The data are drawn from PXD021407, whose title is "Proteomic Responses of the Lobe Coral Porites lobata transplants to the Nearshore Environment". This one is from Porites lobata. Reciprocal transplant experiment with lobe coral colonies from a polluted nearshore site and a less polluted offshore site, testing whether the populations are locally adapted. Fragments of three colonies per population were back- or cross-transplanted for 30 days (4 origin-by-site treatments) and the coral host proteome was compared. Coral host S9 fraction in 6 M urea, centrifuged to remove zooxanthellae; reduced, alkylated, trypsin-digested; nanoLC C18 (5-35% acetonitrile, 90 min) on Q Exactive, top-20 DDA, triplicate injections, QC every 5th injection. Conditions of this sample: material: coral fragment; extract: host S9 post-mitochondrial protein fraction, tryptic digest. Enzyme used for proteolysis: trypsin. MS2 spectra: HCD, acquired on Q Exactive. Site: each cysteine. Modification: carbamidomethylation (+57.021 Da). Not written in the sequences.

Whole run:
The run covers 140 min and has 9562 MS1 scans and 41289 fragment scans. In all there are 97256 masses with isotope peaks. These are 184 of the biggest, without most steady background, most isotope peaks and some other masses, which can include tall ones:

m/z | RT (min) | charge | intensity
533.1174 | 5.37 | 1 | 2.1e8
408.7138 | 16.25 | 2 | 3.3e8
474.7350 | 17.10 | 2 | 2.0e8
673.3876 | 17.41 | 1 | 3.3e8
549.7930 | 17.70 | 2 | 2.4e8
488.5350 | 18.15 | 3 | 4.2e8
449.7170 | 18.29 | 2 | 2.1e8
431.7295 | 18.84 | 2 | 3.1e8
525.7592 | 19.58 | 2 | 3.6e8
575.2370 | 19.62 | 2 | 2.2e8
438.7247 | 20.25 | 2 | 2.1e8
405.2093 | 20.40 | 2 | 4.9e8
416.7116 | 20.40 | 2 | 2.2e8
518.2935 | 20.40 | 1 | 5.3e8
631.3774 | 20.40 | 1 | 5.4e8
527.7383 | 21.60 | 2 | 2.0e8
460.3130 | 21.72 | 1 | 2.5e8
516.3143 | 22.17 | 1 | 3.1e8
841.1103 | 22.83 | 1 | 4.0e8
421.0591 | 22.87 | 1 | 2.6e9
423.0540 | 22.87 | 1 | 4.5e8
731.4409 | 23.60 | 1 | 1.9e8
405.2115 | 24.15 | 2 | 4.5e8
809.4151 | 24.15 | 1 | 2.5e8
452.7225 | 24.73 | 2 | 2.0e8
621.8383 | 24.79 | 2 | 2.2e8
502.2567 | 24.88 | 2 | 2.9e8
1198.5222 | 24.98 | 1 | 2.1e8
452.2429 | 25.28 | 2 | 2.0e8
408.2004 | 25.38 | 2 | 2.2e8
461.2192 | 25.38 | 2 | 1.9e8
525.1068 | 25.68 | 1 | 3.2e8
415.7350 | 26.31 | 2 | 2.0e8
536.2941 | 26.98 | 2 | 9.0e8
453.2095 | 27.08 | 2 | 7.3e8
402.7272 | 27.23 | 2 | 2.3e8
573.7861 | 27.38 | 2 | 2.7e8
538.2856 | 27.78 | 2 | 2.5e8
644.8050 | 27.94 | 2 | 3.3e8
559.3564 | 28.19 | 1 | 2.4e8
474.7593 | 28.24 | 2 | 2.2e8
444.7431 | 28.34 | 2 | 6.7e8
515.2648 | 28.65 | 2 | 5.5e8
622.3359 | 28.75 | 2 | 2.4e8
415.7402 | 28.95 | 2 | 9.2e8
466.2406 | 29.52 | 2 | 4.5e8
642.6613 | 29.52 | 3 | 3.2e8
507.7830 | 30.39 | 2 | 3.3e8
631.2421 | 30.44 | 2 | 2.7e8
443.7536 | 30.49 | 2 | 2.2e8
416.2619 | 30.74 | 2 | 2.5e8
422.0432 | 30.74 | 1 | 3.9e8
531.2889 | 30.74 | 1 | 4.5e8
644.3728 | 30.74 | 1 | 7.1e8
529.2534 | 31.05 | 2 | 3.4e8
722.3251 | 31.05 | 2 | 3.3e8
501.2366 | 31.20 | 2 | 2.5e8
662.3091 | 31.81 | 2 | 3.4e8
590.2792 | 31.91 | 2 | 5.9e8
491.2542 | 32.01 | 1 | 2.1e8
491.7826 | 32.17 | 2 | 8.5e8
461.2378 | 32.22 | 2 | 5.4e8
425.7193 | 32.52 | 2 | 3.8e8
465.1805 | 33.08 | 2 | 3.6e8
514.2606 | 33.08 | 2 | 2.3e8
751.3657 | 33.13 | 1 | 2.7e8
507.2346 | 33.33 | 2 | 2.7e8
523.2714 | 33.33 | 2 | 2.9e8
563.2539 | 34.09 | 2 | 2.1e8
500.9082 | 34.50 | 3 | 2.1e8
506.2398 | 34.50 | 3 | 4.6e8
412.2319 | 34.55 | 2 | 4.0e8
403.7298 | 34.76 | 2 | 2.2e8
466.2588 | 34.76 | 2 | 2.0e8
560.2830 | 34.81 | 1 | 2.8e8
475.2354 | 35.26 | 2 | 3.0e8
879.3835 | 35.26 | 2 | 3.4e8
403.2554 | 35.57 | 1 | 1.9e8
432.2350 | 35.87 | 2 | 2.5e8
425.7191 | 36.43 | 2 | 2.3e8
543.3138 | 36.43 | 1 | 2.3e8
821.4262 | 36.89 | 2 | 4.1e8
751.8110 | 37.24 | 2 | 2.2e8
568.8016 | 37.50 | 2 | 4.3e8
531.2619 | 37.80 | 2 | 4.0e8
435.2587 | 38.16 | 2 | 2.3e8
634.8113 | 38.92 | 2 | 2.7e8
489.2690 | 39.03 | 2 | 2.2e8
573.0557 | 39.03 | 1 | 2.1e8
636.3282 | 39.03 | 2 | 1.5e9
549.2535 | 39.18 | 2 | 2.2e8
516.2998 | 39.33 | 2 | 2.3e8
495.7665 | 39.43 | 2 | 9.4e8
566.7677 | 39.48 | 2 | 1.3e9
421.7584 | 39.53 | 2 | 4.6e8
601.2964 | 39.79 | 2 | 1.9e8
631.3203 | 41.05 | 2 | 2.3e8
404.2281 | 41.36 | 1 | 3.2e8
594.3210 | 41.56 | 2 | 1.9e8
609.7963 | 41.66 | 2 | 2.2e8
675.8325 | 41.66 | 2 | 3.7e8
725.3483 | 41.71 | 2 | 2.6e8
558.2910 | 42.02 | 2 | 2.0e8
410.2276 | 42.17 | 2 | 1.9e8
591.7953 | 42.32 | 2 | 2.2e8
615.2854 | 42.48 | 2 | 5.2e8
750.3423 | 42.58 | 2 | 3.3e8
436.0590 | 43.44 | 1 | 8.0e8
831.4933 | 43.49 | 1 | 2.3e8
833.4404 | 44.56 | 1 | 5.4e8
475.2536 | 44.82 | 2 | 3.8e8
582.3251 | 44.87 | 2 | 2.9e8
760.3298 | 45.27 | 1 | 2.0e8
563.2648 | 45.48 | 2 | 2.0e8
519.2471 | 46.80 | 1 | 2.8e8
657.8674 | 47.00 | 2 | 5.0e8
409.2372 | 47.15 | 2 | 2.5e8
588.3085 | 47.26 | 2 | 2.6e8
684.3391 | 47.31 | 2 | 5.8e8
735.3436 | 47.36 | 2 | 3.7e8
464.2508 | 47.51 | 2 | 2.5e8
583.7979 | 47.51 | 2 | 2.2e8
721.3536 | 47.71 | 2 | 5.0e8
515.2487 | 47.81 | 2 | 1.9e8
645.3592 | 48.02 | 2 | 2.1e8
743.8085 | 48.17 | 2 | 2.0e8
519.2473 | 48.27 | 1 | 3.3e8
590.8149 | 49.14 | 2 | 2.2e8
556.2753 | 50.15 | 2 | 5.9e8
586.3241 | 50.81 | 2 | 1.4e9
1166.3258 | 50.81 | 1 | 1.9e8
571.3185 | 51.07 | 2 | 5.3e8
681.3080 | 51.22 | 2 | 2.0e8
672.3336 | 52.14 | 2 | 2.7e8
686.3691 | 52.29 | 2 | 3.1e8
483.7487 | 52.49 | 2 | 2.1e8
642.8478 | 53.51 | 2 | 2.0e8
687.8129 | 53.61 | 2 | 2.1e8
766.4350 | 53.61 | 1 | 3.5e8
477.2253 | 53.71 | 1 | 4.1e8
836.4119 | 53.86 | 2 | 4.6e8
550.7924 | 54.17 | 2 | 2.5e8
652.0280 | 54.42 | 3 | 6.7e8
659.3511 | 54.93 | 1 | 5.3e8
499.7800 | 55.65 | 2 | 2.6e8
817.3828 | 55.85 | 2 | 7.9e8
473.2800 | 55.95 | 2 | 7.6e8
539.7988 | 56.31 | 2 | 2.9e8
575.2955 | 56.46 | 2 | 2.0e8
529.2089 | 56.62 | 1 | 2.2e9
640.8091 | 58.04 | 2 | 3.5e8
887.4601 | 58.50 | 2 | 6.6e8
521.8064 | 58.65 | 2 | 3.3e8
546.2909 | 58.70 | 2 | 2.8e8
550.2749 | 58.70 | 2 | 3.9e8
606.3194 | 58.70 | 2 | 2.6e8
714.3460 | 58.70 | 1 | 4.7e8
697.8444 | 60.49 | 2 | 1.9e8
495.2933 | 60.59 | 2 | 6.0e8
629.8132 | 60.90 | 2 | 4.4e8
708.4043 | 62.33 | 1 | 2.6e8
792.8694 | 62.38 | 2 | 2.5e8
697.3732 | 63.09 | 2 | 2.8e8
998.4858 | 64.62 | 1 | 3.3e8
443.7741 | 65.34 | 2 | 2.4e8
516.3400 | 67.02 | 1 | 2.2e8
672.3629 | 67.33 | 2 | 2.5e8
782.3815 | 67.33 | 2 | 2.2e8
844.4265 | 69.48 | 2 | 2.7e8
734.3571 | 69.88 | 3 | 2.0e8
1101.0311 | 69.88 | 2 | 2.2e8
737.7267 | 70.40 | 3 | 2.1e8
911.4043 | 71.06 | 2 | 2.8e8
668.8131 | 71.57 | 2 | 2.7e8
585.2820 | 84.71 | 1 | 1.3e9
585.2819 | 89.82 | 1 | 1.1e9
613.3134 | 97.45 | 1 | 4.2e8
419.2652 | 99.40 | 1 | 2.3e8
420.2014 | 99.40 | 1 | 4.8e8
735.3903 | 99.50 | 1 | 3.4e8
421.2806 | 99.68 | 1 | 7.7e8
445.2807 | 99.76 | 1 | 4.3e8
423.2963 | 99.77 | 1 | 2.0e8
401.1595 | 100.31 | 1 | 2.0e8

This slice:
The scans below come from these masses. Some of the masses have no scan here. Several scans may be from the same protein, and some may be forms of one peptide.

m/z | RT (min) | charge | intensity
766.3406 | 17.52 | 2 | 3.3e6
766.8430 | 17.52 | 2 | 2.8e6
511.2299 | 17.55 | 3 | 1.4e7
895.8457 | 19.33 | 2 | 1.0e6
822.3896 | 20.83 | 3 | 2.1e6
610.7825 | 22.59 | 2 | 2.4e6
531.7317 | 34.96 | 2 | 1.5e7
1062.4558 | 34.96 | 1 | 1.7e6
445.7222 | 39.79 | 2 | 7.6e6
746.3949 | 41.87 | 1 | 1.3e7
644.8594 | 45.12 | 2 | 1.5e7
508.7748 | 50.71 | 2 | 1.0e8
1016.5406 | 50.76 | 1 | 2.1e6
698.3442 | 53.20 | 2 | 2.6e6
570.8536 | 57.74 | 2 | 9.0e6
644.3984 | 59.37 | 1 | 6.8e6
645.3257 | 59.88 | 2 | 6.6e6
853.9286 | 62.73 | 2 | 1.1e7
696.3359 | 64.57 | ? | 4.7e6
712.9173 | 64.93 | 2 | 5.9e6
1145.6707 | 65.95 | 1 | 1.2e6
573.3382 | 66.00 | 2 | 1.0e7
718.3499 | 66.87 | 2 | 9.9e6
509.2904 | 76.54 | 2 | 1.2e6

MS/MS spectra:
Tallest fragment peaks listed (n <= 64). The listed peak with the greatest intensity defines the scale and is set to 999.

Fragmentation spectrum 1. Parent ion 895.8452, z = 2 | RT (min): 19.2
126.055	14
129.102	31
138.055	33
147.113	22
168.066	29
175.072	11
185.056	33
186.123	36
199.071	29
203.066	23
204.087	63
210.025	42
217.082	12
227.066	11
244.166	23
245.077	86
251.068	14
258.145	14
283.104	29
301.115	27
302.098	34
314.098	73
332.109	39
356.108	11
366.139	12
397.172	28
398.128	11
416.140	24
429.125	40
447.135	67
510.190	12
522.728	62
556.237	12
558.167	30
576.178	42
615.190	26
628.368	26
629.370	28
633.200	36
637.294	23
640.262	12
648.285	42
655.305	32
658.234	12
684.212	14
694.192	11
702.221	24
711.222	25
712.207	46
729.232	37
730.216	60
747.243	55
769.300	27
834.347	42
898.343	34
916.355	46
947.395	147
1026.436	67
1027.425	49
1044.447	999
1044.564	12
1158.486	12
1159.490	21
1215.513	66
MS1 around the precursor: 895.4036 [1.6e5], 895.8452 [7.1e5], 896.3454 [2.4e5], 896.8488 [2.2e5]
Leading candidate: DSEDEGNPP[Oxidation]GENEEEK
How sure: 75%
Alternative assignments: another sequence or form (confidence 25%)
From: Glucosidase II subunit alpha (PLOB_00041406, A0ABN8PC39), if the peptide is right
Ion assignments: 147.113 y1, 648.285 y5, 834.347 y7, 947.395 y8, 1044.447 y9, 522.728 y9++, 1158.486 y10, 1215.513 y11, 203.066 b2, 332.109 b3, 447.135 b4, 576.178 b5, 633.200 b6, 747.243 b7, 129.102 y1-H2O, 258.145 y2-H2O, 1026.436 y9-H2O, 1027.425 y9-NH3, 185.056 b2-H2O, 314.098 b3-H2O, 429.125 b4-H2O, 558.167 b5-H2O, 615.190 b6-H2O, 729.232 b7-H2O, 730.216 b7-NH3, 175.072 a2, 199.071 internal SE-H2O, 217.082 internal SE, 227.066 internal ED-H2O, 245.077 internal ED, 283.104 internal EGN-H2O, 301.115 internal EGN, 302.098 internal DEG, 397.172 internal PP[Oxidation]GE, 416.140 internal DEGN, 640.262 internal PP[Oxidation]GENE

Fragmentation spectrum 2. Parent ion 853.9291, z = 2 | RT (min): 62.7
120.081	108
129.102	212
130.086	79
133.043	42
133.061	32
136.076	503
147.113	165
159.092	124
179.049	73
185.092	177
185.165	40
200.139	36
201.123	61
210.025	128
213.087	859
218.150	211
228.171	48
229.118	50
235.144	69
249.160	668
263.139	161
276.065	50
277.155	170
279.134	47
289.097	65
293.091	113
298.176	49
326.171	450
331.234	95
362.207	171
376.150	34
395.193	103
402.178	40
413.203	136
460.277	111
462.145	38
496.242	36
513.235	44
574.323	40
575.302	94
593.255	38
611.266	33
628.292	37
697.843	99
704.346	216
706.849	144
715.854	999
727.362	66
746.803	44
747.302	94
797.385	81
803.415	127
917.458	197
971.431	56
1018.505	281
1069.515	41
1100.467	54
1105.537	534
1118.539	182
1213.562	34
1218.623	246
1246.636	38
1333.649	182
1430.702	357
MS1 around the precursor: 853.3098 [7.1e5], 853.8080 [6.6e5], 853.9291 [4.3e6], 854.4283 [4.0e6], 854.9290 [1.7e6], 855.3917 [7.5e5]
Leading candidate: LYPDLSTNVEDEIAK
How sure: 99%
From: Adenylosuccinate synthetase (PLOB_00020622, A0ABN8NLE4)
Ion assignments: 147.113 y1, 218.150 y2, 331.234 y3, 460.277 y4, 575.302 y5, 704.346 y6, 803.415 y7, 917.458 y8, 1018.505 y9, 1105.537 y10, 1218.623 y11, 1333.649 y12, 1430.702 y13, 715.854 y13++, 797.385 y14++, 277.155 b2, 129.102 y1-H2O, 130.086 y1-NH3, 200.139 y2-H2O, 201.123 y2-NH3, 706.849 y13-H2O++, 249.160 a2, 185.092 internal PD-CO, 213.087 internal PD, 229.118 internal DL, 326.171 internal PDL, 376.150 internal YPD, 413.203 internal PDLS, 628.292 internal PDLSTN, 136.076 Imm-Y

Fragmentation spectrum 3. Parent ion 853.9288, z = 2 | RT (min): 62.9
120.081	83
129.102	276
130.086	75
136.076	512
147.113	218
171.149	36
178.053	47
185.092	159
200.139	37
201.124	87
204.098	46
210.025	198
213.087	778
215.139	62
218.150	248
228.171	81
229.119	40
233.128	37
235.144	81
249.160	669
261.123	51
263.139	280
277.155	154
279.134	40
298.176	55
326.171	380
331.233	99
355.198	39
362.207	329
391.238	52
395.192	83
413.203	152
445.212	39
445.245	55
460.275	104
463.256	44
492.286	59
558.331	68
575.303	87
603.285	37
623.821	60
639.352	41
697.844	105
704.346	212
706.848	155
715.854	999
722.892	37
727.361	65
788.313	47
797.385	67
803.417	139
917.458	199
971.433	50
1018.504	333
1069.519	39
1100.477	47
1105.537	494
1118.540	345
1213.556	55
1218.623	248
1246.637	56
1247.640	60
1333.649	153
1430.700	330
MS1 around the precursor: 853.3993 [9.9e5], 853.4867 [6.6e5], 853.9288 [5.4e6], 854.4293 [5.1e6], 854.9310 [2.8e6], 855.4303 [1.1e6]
The same precursor as scan 2 and at about the same time. Shared peaks include that scan's y8, y9, y10, y11, y12, y13, y13++ and y14++.
Leading candidate: LYPDLSTNVEDEIAK
How sure: 99%
From: Adenylosuccinate synthetase (PLOB_00020622, A0ABN8NLE4)
Ion assignments: 147.113 y1, 218.150 y2, 331.233 y3, 460.275 y4, 575.303 y5, 704.346 y6, 803.417 y7, 917.458 y8, 1018.504 y9, 1105.537 y10, 1218.623 y11, 1333.649 y12, 1430.700 y13, 715.854 y13++, 797.385 y14++, 277.155 b2, 129.102 y1-H2O, 130.086 y1-NH3, 200.139 y2-H2O, 201.124 y2-NH3, 706.848 y13-H2O++, 249.160 a2, 185.092 internal PD-CO, 213.087 internal PD, 229.119 internal DL, 233.128 internal YP-CO, 261.123 internal YP, 326.171 internal PDL, 413.203 internal PDLS, 136.076 Imm-Y

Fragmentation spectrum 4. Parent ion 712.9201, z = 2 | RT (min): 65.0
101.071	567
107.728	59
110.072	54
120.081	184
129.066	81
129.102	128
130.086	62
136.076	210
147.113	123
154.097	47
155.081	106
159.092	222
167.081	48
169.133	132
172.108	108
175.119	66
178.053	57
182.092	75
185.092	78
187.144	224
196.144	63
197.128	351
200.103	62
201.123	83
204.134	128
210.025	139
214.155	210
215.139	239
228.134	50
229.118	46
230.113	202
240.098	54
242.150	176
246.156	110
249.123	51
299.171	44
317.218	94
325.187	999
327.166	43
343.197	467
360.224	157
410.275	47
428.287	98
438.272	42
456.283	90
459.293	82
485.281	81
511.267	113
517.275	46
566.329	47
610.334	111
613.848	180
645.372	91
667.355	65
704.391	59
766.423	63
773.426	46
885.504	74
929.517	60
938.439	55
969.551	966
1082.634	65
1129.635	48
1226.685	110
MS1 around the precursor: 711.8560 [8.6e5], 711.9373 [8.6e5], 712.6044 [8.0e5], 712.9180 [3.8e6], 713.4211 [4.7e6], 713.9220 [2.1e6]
Leading candidate: ITQIPVQWVGVGK
How sure: 99%
From: Adenylosuccinate synthetase (PLOB_00020622, A0ABN8NLE4)
Ion assignments: 147.113 y1, 204.134 y2, 360.224 y4, 459.293 y5, 645.372 y6, 773.426 y7, 969.551 y9, 485.281 y9++, 1082.634 y10, 215.139 b2, 343.197 b3, 456.283 b4, 129.102 y1-H2O, 130.086 y1-NH3, 197.128 b2-H2O, 325.187 b3-H2O, 438.272 b4-H2O, 187.144 a2, 428.287 a4, 214.155 internal QI-CO, 228.134 internal VQ, 230.113 internal TQ, 242.150 internal QI, 511.267 internal PVQW, 610.334 internal PVQWV, 667.355 internal PVQWVG, 101.071 Imm-Q, 159.092 Imm-W

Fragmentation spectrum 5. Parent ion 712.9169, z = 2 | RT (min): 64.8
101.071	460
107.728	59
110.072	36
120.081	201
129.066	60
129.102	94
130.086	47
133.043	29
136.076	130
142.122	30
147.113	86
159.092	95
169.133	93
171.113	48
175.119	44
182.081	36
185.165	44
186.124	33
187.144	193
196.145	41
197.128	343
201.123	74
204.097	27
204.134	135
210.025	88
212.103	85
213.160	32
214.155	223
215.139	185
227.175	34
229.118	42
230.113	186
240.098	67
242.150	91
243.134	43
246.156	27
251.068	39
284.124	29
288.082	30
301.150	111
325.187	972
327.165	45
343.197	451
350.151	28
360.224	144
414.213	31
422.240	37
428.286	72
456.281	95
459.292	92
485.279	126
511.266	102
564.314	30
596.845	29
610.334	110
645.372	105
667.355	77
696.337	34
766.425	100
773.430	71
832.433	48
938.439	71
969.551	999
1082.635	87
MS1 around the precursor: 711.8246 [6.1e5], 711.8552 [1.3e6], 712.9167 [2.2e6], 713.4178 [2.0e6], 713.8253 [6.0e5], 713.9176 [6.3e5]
Same precursor as scan 4 and at about the same time. The peaks in common include scan 4's y2, y4, y5, y6, y7, y9, y9++ and y10.
Leading candidate: ITQIPVQWVGVGK
How sure: 99%
From: Adenylosuccinate synthetase (PLOB_00020622, A0ABN8NLE4)
Ion assignments: 147.113 y1, 204.134 y2, 360.224 y4, 459.292 y5, 645.372 y6, 773.430 y7, 969.551 y9, 485.279 y9++, 1082.635 y10, 215.139 b2, 343.197 b3, 456.281 b4, 129.102 y1-H2O, 130.086 y1-NH3, 186.124 y2-H2O, 197.128 b2-H2O, 325.187 b3-H2O, 187.144 a2, 428.286 a4, 212.103 internal TQ-H2O, 214.155 internal QI-CO, 230.113 internal TQ, 242.150 internal QI, 414.213 internal VQW, 511.266 internal PVQW, 610.334 internal PVQWV, 667.355 internal PVQWVG, 101.071 Imm-Q, 159.092 Imm-W

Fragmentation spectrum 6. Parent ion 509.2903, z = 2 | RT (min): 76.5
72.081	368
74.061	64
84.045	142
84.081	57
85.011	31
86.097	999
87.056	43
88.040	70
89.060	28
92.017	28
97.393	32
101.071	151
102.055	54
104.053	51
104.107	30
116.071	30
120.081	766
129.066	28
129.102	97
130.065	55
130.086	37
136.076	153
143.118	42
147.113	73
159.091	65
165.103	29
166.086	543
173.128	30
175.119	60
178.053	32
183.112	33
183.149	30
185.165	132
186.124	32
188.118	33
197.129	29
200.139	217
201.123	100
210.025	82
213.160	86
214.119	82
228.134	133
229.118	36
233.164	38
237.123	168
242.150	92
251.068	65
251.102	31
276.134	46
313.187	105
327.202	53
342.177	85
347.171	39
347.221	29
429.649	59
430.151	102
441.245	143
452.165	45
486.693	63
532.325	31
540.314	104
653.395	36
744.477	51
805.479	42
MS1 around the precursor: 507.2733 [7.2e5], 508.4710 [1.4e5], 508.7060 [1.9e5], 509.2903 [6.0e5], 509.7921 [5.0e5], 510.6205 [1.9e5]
Leading candidate: NINVVIQAF
How sure: 99%
From: Uncharacterized protein (PLOB_00029709, A0ABN8RXD2)
Ion assignments: 166.086 y1, 237.123 y2, 228.134 b2, 342.177 b3, 441.245 b4, 540.314 b5, 653.395 b6, 347.171 y3-H2O, 87.056 a1, 200.139 a2, 185.165 internal VI-CO, 186.124 internal NV-CO, 213.160 internal VI, 214.119 internal NV, 242.150 internal IQ, 313.187 internal NVV, 327.202 internal INV, 72.081 Imm-V, 84.045 Imm-Q-NH3, 86.097 Imm-L/I, 101.071 Imm-Q, 120.081 Imm-F

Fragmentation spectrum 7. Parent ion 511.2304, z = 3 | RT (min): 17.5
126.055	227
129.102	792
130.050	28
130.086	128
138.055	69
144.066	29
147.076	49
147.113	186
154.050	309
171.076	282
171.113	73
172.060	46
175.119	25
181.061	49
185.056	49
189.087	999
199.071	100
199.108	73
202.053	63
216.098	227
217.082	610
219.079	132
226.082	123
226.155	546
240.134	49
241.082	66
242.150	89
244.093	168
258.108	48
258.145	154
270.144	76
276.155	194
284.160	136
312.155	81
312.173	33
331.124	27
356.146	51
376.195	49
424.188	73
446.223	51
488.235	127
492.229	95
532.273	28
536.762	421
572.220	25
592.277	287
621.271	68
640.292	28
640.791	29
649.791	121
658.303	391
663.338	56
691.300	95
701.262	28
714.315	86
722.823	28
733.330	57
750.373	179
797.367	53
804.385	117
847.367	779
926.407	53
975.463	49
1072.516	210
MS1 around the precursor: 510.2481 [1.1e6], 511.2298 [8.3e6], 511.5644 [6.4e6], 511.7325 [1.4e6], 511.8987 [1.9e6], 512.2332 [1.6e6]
Leading candidate: SENEPKPEESEEK
How sure: 99%
From: Glucosidase II subunit alpha (PLOB_00041406, A0ABN8PC39)
Ion assignments: 147.113 y1, 276.155 y2, 492.229 y4, 621.271 y5, 847.367 y7, 424.188 y7++, 975.463 y8, 488.235 y8++, 1072.516 y9, 536.762 y9++, 658.303 y11++, 722.823 y12++, 217.082 b2, 331.124 b3, 129.102 y1-H2O, 130.086 y1-NH3, 258.145 y2-H2O, 592.277 y10-H2O++, 649.791 y11-NH3++, 714.315 y12-NH3++, 199.071 b2-H2O, 189.087 a2, 216.098 internal EN-CO, 226.082 internal EN-H2O, 226.155 internal PK, 244.093 internal EN, 356.146 internal PEE, 572.220 internal PEESE, 701.262 internal PEESEE

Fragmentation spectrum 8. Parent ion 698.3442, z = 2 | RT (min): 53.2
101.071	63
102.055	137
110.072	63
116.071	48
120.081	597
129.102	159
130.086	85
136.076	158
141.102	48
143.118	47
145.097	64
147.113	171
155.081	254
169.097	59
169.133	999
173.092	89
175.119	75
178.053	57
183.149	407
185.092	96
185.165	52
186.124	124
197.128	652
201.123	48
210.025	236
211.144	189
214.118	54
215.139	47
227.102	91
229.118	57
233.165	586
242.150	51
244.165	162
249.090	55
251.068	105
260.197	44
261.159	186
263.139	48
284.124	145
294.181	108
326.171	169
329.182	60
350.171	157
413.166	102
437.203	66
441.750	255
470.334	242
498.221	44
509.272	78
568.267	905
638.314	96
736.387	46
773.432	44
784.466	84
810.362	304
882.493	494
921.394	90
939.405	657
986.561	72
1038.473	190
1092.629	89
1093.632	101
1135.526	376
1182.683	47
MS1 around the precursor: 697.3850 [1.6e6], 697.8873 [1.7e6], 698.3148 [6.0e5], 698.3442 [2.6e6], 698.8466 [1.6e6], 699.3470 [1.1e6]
Leading candidate: FLPVEGDESQFK
How sure: 99%
From: Methyltransferase type 11 domain-containing protein (PLOB_00005228, A0ABN8QI08)
Ion assignments: 147.113 y1, 294.181 y2, 509.272 y4, 638.314 y5, 810.362 y7, 939.405 y8, 1038.473 y9, 1135.526 y10, 568.267 y10++, 261.159 b2, 129.102 y1-H2O, 130.086 y1-NH3, 921.394 y8-H2O, 233.165 a2, 326.171 internal PVE, 498.221 internal PVEGD, 101.071 Imm-Q, 102.055 Imm-E, 120.081 Imm-F

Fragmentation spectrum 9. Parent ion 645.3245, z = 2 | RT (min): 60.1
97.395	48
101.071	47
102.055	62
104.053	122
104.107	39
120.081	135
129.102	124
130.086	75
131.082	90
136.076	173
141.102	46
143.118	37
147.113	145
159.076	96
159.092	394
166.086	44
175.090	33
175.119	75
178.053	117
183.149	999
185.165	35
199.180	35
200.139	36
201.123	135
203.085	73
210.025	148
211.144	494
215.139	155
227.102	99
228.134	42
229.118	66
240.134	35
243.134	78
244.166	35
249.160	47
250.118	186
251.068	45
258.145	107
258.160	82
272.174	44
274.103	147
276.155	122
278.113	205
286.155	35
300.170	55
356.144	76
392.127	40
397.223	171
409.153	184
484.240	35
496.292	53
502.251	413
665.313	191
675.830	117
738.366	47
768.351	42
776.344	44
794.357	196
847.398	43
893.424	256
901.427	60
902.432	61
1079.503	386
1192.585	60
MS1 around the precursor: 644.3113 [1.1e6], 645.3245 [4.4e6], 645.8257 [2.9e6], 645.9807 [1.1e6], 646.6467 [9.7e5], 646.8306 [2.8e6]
Leading candidate: PLWVEYPEEK
How sure: 99%
From: Glucosidase II subunit alpha (PLOB_00041406, A0ABN8PC39)
Ion assignments: 147.113 y1, 276.155 y2, 502.251 y4, 665.313 y5, 794.357 y6, 893.424 y7, 1079.503 y8, 1192.585 y9, 211.144 b2, 397.223 b3, 496.292 b4, 129.102 y1-H2O, 130.086 y1-NH3, 258.145 y2-H2O, 484.240 y4-H2O, 776.344 y6-H2O, 183.149 a2, 201.123 internal VE-CO, 227.102 internal PE, 229.118 internal VE, 258.160 internal WV-CO, 272.174 internal LW-CO, 286.155 internal WV, 300.170 internal LW, 356.144 internal PEE, 102.055 Imm-E, 136.076 Imm-Y, 159.092 Imm-W

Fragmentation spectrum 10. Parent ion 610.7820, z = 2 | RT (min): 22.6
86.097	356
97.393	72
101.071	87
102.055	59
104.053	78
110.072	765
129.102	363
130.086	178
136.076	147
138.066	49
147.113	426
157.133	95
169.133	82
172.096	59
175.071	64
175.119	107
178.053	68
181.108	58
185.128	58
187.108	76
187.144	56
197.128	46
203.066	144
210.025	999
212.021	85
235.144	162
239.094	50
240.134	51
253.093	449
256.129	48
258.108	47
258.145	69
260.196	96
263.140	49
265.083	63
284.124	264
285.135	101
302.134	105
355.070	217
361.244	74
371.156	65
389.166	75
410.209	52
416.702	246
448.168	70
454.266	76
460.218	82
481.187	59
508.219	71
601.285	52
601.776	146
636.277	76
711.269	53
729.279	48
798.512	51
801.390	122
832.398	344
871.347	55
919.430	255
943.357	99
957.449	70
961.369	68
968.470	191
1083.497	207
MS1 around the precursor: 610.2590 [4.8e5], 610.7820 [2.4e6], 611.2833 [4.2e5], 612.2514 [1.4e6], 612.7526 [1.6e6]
Leading candidate: HDSSTNSMTIK
How sure: 99%
From: Glucosidase II subunit alpha (PLOB_00041406, A0ABN8PC39)
Ion assignments: 147.113 y1, 260.196 y2, 361.244 y3, 968.470 y9, 1083.497 y10, 253.093 b2, 729.279 b7, 961.369 b9, 481.187 b9++, 129.102 y1-H2O, 130.086 y1-NH3, 711.269 b7-H2O, 943.357 b9-H2O, 601.776 p-H2O++, 86.097 Imm-L/I, 104.053 Imm-M, 110.072 Imm-H

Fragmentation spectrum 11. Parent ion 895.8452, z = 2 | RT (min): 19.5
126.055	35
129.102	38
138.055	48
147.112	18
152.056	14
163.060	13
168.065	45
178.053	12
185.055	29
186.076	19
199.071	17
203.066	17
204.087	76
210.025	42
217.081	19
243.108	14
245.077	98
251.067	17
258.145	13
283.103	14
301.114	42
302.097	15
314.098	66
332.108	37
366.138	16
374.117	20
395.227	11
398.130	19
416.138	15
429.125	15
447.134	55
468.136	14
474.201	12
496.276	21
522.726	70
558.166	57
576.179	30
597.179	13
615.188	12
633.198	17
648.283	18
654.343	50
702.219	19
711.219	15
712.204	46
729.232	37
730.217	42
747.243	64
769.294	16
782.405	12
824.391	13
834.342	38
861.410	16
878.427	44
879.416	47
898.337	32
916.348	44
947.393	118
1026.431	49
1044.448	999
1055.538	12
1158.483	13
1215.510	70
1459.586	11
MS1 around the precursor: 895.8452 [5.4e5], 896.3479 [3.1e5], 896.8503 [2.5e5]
Leading candidate: DSEDEGNPP[Oxidation]GENEEEK
How sure: 75%
Alternative assignments: another sequence or form (confidence 25%)
From: Glucosidase II subunit alpha (PLOB_00041406, A0ABN8PC39), if the peptide is right
Ion assignments: 147.112 y1, 648.283 y5, 834.342 y7, 947.393 y8, 474.201 y8++, 1044.448 y9, 522.726 y9++, 1158.483 y10, 1215.510 y11, 1459.586 y13, 203.066 b2, 332.108 b3, 447.134 b4, 576.179 b5, 633.198 b6, 747.243 b7, 129.102 y1-H2O, 258.145 y2-H2O, 1026.431 y9-H2O, 185.055 b2-H2O, 314.098 b3-H2O, 429.125 b4-H2O, 558.166 b5-H2O, 615.188 b6-H2O, 729.232 b7-H2O, 730.217 b7-NH3, 199.071 internal SE-H2O, 217.081 internal SE, 245.077 internal ED, 283.103 internal EGN-H2O, 301.114 internal EGN, 302.097 internal DEG, 374.117 internal EDE, 416.138 internal DEGN

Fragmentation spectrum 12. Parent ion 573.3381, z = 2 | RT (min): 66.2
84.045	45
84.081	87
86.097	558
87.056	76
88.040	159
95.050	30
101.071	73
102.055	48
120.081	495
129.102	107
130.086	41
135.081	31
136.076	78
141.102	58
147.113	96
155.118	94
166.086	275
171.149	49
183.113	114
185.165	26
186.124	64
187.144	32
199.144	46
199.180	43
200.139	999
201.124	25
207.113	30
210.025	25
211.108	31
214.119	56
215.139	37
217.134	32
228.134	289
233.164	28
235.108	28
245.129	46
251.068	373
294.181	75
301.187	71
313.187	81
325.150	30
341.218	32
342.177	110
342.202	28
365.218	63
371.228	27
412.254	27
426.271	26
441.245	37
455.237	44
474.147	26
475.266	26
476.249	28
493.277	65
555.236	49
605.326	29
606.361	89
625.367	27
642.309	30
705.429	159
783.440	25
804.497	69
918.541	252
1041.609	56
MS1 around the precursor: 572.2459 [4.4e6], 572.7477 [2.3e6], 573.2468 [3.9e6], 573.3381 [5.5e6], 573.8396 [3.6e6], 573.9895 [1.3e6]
Against scan 6, this peptide measures about 128.10 Da heavier. Recurring here: that scan's b2, b3 and b4. Moved by the same mass: that scan's y1 to 294.181 (y2 here), y2 to 365.218 (y3 here).
Leading candidate: NINVVIQAFK
How sure: 99%
From: Uncharacterized protein (PLOB_00029709, A0ABN8RXD2)
Ion assignments: 147.113 y1, 294.181 y2, 365.218 y3, 493.277 y4, 606.361 y5, 705.429 y6, 804.497 y7, 918.541 y8, 228.134 b2, 342.177 b3, 441.245 b4, 129.102 y1-H2O, 130.086 y1-NH3, 475.266 y4-H2O, 476.249 y4-NH3, 211.108 b2-NH3, 325.150 b3-NH3, 87.056 a1, 200.139 a2, 171.149 internal VV-CO, 186.124 internal NV-CO, 199.144 internal VV, 214.119 internal NV, 313.187 internal NVV, 341.218 internal VIQ, 412.254 internal VIQA, 426.271 internal INVV, 84.045 Imm-Q-NH3, 84.081 Imm-K-NH3, 86.097 Imm-L/I, 101.071 Imm-Q, 120.081 Imm-F

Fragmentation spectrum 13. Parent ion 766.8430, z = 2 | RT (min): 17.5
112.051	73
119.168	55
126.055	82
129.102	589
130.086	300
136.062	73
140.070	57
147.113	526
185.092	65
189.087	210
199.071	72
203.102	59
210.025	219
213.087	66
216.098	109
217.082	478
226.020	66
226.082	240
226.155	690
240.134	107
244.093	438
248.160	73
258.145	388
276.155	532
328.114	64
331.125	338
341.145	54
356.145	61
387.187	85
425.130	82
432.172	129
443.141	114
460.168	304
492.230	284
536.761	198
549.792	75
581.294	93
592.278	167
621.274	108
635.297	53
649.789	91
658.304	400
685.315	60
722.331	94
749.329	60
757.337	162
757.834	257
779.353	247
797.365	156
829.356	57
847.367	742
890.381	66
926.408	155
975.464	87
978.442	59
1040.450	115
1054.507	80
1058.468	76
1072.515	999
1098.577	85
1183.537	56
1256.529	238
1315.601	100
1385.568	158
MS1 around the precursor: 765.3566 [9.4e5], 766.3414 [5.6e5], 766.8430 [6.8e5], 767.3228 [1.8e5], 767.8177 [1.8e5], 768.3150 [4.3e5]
Leading candidate: SENEPKPEESEEK as its M+1 isotope
How sure: 99%
From: Glucosidase II subunit alpha (PLOB_00041406, A0ABN8PC39)
Ion assignments: 147.113 y1, 276.155 y2, 492.230 y4, 621.274 y5, 847.367 y7, 975.464 y8, 1072.515 y9, 536.761 y9++, 1315.601 y11, 658.304 y11++, 217.082 b2, 331.125 b3, 460.168 b4, 685.315 b6, 1040.450 b9, 1256.529 b11, 1385.568 b12, 129.102 y1-H2O, 130.086 y1-NH3, 258.145 y2-H2O, 387.187 y3-H2O, 829.356 y7-H2O, 1054.507 y9-H2O, 1183.537 y10-H2O, 592.278 y10-H2O++, 649.789 y11-NH3++, 199.071 b2-H2O, 443.141 b4-NH3, 189.087 a2, 432.172 a4, 757.337 p-H2O++, 757.834 p-NH3++, 216.098 internal EN-CO, 226.082 internal EN-H2O, 226.155 internal PK, 244.093 internal EN, 341.145 internal NEP, 356.145 internal PEE, 581.294 internal PKPEE

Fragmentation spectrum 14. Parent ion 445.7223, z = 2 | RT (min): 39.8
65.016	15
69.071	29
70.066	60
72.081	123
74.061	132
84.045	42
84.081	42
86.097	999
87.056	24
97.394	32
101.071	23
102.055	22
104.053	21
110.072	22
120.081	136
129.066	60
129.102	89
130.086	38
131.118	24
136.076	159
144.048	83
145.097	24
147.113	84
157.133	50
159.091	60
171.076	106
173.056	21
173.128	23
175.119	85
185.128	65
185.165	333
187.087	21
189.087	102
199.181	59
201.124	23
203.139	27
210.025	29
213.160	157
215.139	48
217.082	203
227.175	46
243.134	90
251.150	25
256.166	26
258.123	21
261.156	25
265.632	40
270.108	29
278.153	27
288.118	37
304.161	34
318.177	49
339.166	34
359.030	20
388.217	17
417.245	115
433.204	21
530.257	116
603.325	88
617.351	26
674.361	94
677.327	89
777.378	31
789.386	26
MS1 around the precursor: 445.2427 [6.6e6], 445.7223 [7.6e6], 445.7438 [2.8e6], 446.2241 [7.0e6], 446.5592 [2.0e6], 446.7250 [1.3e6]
Leading candidate: TDAWIER
How sure: 99%
From: Glucosidase II subunit alpha (PLOB_00041406, A0ABN8PC39)
Ion assignments: 175.119 y1, 304.161 y2, 417.245 y3, 603.325 y4, 674.361 y5, 789.386 y6, 217.082 b2, 288.118 b3, 270.108 b3-H2O, 74.061 a1, 189.087 a2, 215.139 internal IE-CO, 243.134 internal IE, 258.123 internal AW, 84.045 Imm-E-H2O, 86.097 Imm-L/I, 102.055 Imm-E, 159.091 Imm-W

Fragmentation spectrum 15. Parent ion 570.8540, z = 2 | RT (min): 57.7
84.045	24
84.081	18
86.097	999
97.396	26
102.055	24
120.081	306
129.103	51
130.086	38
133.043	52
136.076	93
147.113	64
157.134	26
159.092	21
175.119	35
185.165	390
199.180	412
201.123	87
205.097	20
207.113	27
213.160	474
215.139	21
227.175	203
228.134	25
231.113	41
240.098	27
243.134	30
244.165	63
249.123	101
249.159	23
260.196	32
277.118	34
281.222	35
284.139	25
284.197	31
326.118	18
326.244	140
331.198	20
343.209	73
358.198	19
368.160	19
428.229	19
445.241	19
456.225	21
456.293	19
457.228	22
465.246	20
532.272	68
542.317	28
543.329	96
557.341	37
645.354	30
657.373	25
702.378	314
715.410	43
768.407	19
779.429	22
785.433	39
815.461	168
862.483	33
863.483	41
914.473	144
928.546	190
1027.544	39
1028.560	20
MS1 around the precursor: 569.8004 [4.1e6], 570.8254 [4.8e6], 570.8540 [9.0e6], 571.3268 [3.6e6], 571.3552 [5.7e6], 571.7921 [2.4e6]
Leading candidate: IVILGISNSPK
How sure: 99%
From: Glucosidase II subunit alpha (PLOB_00041406, A0ABN8PC39)
Ion assignments: 147.113 y1, 244.165 y2, 331.198 y3, 445.241 y4, 532.272 y5, 645.354 y6, 702.378 y7, 815.461 y8, 928.546 y9, 213.160 b2, 326.244 b3, 129.103 y1-H2O, 130.086 y1-NH3, 185.165 a2, 199.180 internal IL-CO, 201.123 internal IS, 227.175 internal IL, 284.197 internal ILG, 84.081 Imm-K-NH3, 86.097 Imm-L/I
Likely co-fragmented peptide: EFFGTTLPAR [z=2] - 175.119 y1, 277.118 b2, 343.209 y3, 456.293 y4, 557.341 y5, 715.410 y7, 862.483 y8

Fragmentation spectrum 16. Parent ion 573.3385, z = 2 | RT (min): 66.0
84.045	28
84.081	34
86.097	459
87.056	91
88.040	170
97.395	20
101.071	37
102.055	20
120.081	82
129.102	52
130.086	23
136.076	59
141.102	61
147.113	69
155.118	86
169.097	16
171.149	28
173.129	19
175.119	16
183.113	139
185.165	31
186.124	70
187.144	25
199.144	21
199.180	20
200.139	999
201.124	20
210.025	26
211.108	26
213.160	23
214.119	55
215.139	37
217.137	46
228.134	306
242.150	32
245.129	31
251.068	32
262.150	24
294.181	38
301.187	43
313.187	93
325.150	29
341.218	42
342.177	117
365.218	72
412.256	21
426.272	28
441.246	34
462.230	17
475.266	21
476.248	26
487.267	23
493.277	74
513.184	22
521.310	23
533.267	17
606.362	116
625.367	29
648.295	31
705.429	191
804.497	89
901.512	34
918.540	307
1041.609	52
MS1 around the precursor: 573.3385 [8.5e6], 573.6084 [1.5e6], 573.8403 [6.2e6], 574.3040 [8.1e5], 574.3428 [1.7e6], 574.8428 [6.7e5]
The same precursor as scan 12 and at about the same time. The peaks in common include that scan's y1, y2, y3, y4, y5, y6, y7 and y8.
Leading candidate: NINVVIQAFK
How sure: 99%
From: Uncharacterized protein (PLOB_00029709, A0ABN8RXD2)
Ion assignments: 147.113 y1, 294.181 y2, 365.218 y3, 493.277 y4, 606.362 y5, 705.429 y6, 804.497 y7, 918.540 y8, 228.134 b2, 342.177 b3, 441.246 b4, 129.102 y1-H2O, 130.086 y1-NH3, 475.266 y4-H2O, 476.248 y4-NH3, 901.512 y8-NH3, 211.108 b2-NH3, 325.150 b3-NH3, 87.056 a1, 200.139 a2, 171.149 internal VV-CO, 185.165 internal VI-CO, 186.124 internal NV-CO, 199.144 internal VV, 213.160 internal VI, 214.119 internal NV, 242.150 internal IQ, 313.187 internal NVV, 341.218 internal VIQ, 412.256 internal VIQA, 426.272 internal INVV, 84.045 Imm-Q-NH3, 84.081 Imm-K-NH3, 86.097 Imm-L/I, 101.071 Imm-Q, 120.081 Imm-F

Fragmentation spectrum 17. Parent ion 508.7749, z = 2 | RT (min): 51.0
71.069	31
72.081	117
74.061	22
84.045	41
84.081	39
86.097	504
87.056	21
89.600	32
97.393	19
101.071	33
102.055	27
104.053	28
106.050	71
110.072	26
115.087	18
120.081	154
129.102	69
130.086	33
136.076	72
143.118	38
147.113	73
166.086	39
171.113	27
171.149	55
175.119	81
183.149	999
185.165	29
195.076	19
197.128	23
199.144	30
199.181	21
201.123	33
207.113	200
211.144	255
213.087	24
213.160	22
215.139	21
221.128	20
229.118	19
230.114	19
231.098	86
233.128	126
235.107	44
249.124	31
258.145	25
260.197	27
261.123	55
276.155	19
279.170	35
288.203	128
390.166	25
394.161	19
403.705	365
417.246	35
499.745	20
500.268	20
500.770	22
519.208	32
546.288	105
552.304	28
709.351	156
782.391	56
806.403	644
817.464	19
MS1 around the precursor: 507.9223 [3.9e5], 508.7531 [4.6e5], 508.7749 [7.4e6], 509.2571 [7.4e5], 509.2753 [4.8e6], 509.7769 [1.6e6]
Leading candidate: PLPYEELR
How sure: 99%
From: Uncharacterized protein (PLOB_00029709, A0ABN8RXD2)
Ion assignments: 175.119 y1, 288.203 y2, 417.246 y3, 546.288 y4, 709.351 y5, 806.403 y6, 403.705 y6++, 211.144 b2, 183.149 a2, 233.128 internal PY-CO, 261.123 internal PY, 390.166 internal PYE, 519.208 internal PYEE, 84.045 Imm-E-H2O, 86.097 Imm-L/I, 102.055 Imm-E, 136.076 Imm-Y

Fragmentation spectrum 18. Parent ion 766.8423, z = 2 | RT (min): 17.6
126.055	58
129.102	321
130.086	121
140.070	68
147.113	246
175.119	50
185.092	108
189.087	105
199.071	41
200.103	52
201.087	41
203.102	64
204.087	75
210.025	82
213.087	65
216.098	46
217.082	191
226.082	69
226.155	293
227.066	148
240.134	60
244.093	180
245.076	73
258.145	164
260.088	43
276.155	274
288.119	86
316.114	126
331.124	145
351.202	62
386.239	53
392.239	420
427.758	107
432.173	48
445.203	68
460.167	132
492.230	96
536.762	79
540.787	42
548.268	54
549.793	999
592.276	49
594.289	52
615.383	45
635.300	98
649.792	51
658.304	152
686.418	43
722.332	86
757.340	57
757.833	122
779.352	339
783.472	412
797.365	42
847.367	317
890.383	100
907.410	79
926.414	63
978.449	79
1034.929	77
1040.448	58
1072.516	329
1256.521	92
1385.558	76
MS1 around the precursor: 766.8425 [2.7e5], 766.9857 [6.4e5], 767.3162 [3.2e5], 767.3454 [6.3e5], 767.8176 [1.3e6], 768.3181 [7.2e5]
Leading candidate: SENEPKPEESEEK as its M+1 isotope
How sure: 99%
From: Glucosidase II subunit alpha (PLOB_00041406, A0ABN8PC39)
Ion assignments: 147.113 y1, 276.155 y2, 492.230 y4, 847.367 y7, 1072.516 y9, 536.762 y9++, 658.304 y11++, 217.082 b2, 331.124 b3, 460.167 b4, 1040.448 b9, 1256.521 b11, 1385.558 b12, 129.102 y1-H2O, 130.086 y1-NH3, 258.145 y2-H2O, 592.276 y10-H2O++, 649.792 y11-NH3++, 199.071 b2-H2O, 189.087 a2, 432.173 a4, 757.340 p-H2O++, 757.833 p-NH3++

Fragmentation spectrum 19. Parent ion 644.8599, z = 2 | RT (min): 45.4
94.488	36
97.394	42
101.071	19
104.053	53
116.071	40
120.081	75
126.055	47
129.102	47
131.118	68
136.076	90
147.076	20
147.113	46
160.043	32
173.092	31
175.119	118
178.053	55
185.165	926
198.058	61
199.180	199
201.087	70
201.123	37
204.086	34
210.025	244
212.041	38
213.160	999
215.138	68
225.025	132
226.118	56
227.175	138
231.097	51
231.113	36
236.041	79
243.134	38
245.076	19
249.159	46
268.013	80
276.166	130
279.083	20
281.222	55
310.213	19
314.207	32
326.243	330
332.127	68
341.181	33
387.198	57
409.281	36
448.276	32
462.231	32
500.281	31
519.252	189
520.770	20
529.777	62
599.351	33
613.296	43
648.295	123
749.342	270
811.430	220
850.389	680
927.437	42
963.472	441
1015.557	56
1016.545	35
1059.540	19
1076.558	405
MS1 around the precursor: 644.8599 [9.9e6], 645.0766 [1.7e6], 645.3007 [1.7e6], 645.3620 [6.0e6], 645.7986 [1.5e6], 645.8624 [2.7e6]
Leading candidate: VIILTTEGGETR
How sure: 99%
From: Glucosidase II subunit alpha (PLOB_00041406, A0ABN8PC39)
Ion assignments: 175.119 y1, 276.166 y2, 462.231 y4, 519.252 y5, 648.295 y6, 749.342 y7, 850.389 y8, 963.472 y9, 1076.558 y10, 213.160 b2, 326.243 b3, 387.198 y3-H2O, 1059.540 y10-NH3, 529.777 y10-H2O++, 185.165 a2, 199.180 internal II-CO, 215.138 internal LT, 227.175 internal II, 231.097 internal TE

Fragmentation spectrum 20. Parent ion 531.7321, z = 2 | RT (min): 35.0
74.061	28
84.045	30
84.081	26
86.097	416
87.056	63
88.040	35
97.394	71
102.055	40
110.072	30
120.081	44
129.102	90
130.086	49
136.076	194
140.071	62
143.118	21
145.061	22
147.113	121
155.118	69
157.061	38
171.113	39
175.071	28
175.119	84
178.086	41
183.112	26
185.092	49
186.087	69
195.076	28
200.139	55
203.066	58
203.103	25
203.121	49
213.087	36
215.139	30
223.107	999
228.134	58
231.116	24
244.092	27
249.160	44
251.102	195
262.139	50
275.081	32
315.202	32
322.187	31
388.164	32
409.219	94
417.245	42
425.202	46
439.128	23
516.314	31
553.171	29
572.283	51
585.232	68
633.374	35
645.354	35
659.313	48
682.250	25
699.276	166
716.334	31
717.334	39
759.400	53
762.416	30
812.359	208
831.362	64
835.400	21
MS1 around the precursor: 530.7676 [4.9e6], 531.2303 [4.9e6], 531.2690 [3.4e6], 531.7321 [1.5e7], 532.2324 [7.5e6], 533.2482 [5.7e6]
Leading candidate: SYINCYDK
How sure: 99%
From: Uncharacterized protein (PLOB_00029709, A0ABN8RXD2)
Ion assignments: 147.113 y1, 262.139 y2, 425.202 y3, 585.232 y4, 699.276 y5, 812.359 y6, 251.102 b2, 129.102 y1-H2O, 130.086 y1-NH3, 682.250 y5-NH3, 223.107 a2, 200.139 internal IN-CO, 228.134 internal IN, 275.081 internal NC, 388.164 internal INC, 439.128 internal CYD, 553.171 internal NCYD, 84.081 Imm-K-NH3, 86.097 Imm-L/I, 87.056 Imm-N, 88.040 Imm-D, 136.076 Imm-Y

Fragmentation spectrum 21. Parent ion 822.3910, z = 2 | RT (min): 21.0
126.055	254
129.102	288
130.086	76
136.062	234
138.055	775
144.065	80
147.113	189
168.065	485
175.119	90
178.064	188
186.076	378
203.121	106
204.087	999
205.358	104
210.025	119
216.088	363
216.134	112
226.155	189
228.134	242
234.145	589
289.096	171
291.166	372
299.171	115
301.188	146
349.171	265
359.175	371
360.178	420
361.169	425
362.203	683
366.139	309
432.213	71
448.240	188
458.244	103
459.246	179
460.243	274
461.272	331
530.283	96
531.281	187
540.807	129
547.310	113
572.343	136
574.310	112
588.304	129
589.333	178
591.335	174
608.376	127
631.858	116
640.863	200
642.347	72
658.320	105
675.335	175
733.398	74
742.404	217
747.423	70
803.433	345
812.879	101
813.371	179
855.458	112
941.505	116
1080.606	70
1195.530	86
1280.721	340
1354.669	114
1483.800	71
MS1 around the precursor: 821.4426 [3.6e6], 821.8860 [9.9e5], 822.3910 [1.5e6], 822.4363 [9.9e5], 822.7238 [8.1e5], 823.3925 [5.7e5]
Leading candidate: CQGGNNAGHTVVVDSK as its M+1 isotope
How sure: 90%
From: Adenylosuccinate synthetase (PLOB_00020622, A0ABN8NLE4)
Ion assignments: 147.113 y1, 234.145 y2, 349.171 y3, 448.240 y4, 547.310 y5, 747.423 y7, 941.505 y9, 1354.669 y14, 289.096 b2, 1195.530 b12, 129.102 y1-H2O, 130.086 y1-NH3, 216.134 y2-H2O, 530.283 y5-NH3, 812.879 p-H2O++, 813.371 p-NH3++

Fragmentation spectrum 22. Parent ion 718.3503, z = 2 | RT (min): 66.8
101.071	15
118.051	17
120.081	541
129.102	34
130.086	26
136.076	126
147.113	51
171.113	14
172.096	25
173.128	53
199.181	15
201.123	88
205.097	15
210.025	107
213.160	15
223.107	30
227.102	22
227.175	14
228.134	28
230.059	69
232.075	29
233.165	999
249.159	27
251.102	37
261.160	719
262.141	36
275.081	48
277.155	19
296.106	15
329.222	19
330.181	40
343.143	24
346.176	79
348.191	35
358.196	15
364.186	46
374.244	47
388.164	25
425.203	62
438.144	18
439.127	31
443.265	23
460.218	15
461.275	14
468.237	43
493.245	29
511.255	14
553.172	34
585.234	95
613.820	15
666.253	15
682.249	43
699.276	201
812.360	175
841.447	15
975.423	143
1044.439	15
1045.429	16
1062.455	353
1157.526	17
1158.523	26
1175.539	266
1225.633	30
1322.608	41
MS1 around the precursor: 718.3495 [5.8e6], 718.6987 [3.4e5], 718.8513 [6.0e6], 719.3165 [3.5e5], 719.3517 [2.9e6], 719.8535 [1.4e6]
Compared with scan 20, this peptide measures about 373.24 Da heavier. Recurring here: that scan's y1, y2, y3, y4, y5 and y6.
Leading candidate: IFLSYINCYDK
How sure: 99%
From: Uncharacterized protein (PLOB_00029709, A0ABN8RXD2)
Ion assignments: 147.113 y1, 262.141 y2, 425.203 y3, 585.234 y4, 699.276 y5, 812.360 y6, 975.423 y7, 1062.455 y8, 1175.539 y9, 1322.608 y10, 261.160 b2, 374.244 b3, 461.275 b4, 129.102 y1-H2O, 130.086 y1-NH3, 682.249 y5-NH3, 1044.439 y8-H2O, 1045.429 y8-NH3, 1158.523 y9-NH3, 443.265 b4-H2O, 1157.526 b9-NH3, 233.165 a2, 173.128 internal LS-CO, 201.123 internal LS, 223.107 internal SY-CO, 228.134 internal IN, 249.159 internal YI-CO, 251.102 internal SY, 275.081 internal NC, 277.155 internal YI, 330.181 internal FLS-H2O, 346.176 internal LSY-H2O, 348.191 internal FLS, 364.186 internal LSY, 388.164 internal INC, 438.144 internal NCY, 439.127 internal CYD, 511.255 internal FLSY, 553.172 internal NCYD, 120.081 Imm-F, 136.076 Imm-Y

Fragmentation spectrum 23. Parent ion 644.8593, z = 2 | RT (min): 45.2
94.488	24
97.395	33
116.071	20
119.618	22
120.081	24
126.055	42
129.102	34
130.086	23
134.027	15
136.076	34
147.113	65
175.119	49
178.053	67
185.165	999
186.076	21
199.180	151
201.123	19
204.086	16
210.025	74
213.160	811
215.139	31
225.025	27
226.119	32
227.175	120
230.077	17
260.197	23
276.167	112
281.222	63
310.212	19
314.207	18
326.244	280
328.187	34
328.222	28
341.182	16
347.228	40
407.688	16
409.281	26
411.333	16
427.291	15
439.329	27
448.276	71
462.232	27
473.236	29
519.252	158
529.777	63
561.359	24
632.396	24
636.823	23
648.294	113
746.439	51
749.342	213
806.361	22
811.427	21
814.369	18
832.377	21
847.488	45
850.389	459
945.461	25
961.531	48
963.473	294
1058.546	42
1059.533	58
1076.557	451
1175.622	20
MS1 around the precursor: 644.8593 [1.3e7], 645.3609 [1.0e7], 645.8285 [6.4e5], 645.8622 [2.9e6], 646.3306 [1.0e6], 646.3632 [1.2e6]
The same precursor as scan 19 and at about the same time. Shared peaks include that scan's y2, y4, y5, y6, y7, y8, y9 and y10.
Leading candidate: VIILTTEGGETR
How sure: 99%
From: Glucosidase II subunit alpha (PLOB_00041406, A0ABN8PC39)
Ion assignments: 175.119 y1, 276.167 y2, 462.232 y4, 519.252 y5, 648.294 y6, 749.342 y7, 850.389 y8, 963.473 y9, 1076.557 y10, 213.160 b2, 326.244 b3, 439.329 b4, 832.377 y8-H2O, 945.461 y9-H2O, 473.236 y9-H2O++, 1058.546 y10-H2O, 1059.533 y10-NH3, 529.777 y10-H2O++, 185.165 a2, 411.333 a4, 199.180 internal II-CO, 215.139 internal LT, 227.175 internal II, 310.212 internal ILT-H2O, 328.222 internal ILT

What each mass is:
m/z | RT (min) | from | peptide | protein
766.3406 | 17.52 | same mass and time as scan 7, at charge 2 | SENEPKPEESEEK | Glucosidase II subunit alpha (A0ABN8PC39)
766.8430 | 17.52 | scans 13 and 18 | SENEPKPEESEEK as its M+1 isotope | Glucosidase II subunit alpha (A0ABN8PC39)
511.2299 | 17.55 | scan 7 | SENEPKPEESEEK | Glucosidase II subunit alpha (A0ABN8PC39)
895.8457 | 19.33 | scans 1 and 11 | DSEDEGNPP[Oxidation]GENEEEK (uncertain) | Glucosidase II subunit alpha (A0ABN8PC39), if the peptide is right
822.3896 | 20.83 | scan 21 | CQGGNNAGHTVVVDSK as its M+1 isotope | Adenylosuccinate synthetase (A0ABN8NLE4)
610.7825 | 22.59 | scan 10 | HDSSTNSMTIK | Glucosidase II subunit alpha (A0ABN8PC39)
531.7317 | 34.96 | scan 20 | SYINCYDK | Uncharacterized protein (A0ABN8RXD2)
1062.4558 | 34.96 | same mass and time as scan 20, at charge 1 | SYINCYDK | Uncharacterized protein (A0ABN8RXD2)
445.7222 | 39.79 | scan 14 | TDAWIER | Glucosidase II subunit alpha (A0ABN8PC39)
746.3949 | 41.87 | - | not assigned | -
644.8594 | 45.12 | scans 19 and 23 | VIILTTEGGETR | Glucosidase II subunit alpha (A0ABN8PC39)
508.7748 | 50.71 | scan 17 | PLPYEELR | Uncharacterized protein (A0ABN8RXD2)
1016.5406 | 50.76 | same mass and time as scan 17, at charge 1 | PLPYEELR | Uncharacterized protein (A0ABN8RXD2)
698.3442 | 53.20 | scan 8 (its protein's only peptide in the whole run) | FLPVEGDESQFK | Methyltransferase type 11 domain-containing protein (A0ABN8QI08) (rests on one peptide)
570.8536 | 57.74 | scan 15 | IVILGISNSPK | Glucosidase II subunit alpha (A0ABN8PC39)
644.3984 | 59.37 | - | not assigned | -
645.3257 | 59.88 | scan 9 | PLWVEYPEEK | Glucosidase II subunit alpha (A0ABN8PC39)
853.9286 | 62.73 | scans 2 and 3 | LYPDLSTNVEDEIAK | Adenylosuccinate synthetase (A0ABN8NLE4)
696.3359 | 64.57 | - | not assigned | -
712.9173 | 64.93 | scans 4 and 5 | ITQIPVQWVGVGK | Adenylosuccinate synthetase (A0ABN8NLE4)
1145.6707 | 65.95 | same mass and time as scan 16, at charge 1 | NINVVIQAFK | Uncharacterized protein (A0ABN8RXD2)
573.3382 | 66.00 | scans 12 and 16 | NINVVIQAFK | Uncharacterized protein (A0ABN8RXD2)
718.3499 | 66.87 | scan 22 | IFLSYINCYDK | Uncharacterized protein (A0ABN8RXD2)
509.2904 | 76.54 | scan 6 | NINVVIQAF | Uncharacterized protein (A0ABN8RXD2)

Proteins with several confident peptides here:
- Scans 2, 3, 4, 5 and 21: 3 peptides of Adenylosuccinate synthetase (PLOB_00020622, A0ABN8NLE4). These scans cover residues 49-64, 187-201 and 417-429 of its 438 residues.
- Scans 6, 12, 16, 17, 20 and 22: 5 peptides of Uncharacterized protein (PLOB_00029709, A0ABN8RXD2). These scans cover residues 100-107, 157-167 and 179-188 of its 244 residues.
- Scans 7, 9, 10, 13, 14, 15, 18, 19 and 23: 6 peptides of Glucosidase II subunit alpha (PLOB_00041406, A0ABN8PC39). These scans cover residues 33-45, 567-576, 723-752 and 758-768 of its 784 residues. Scans 1 and 11 may belong here too.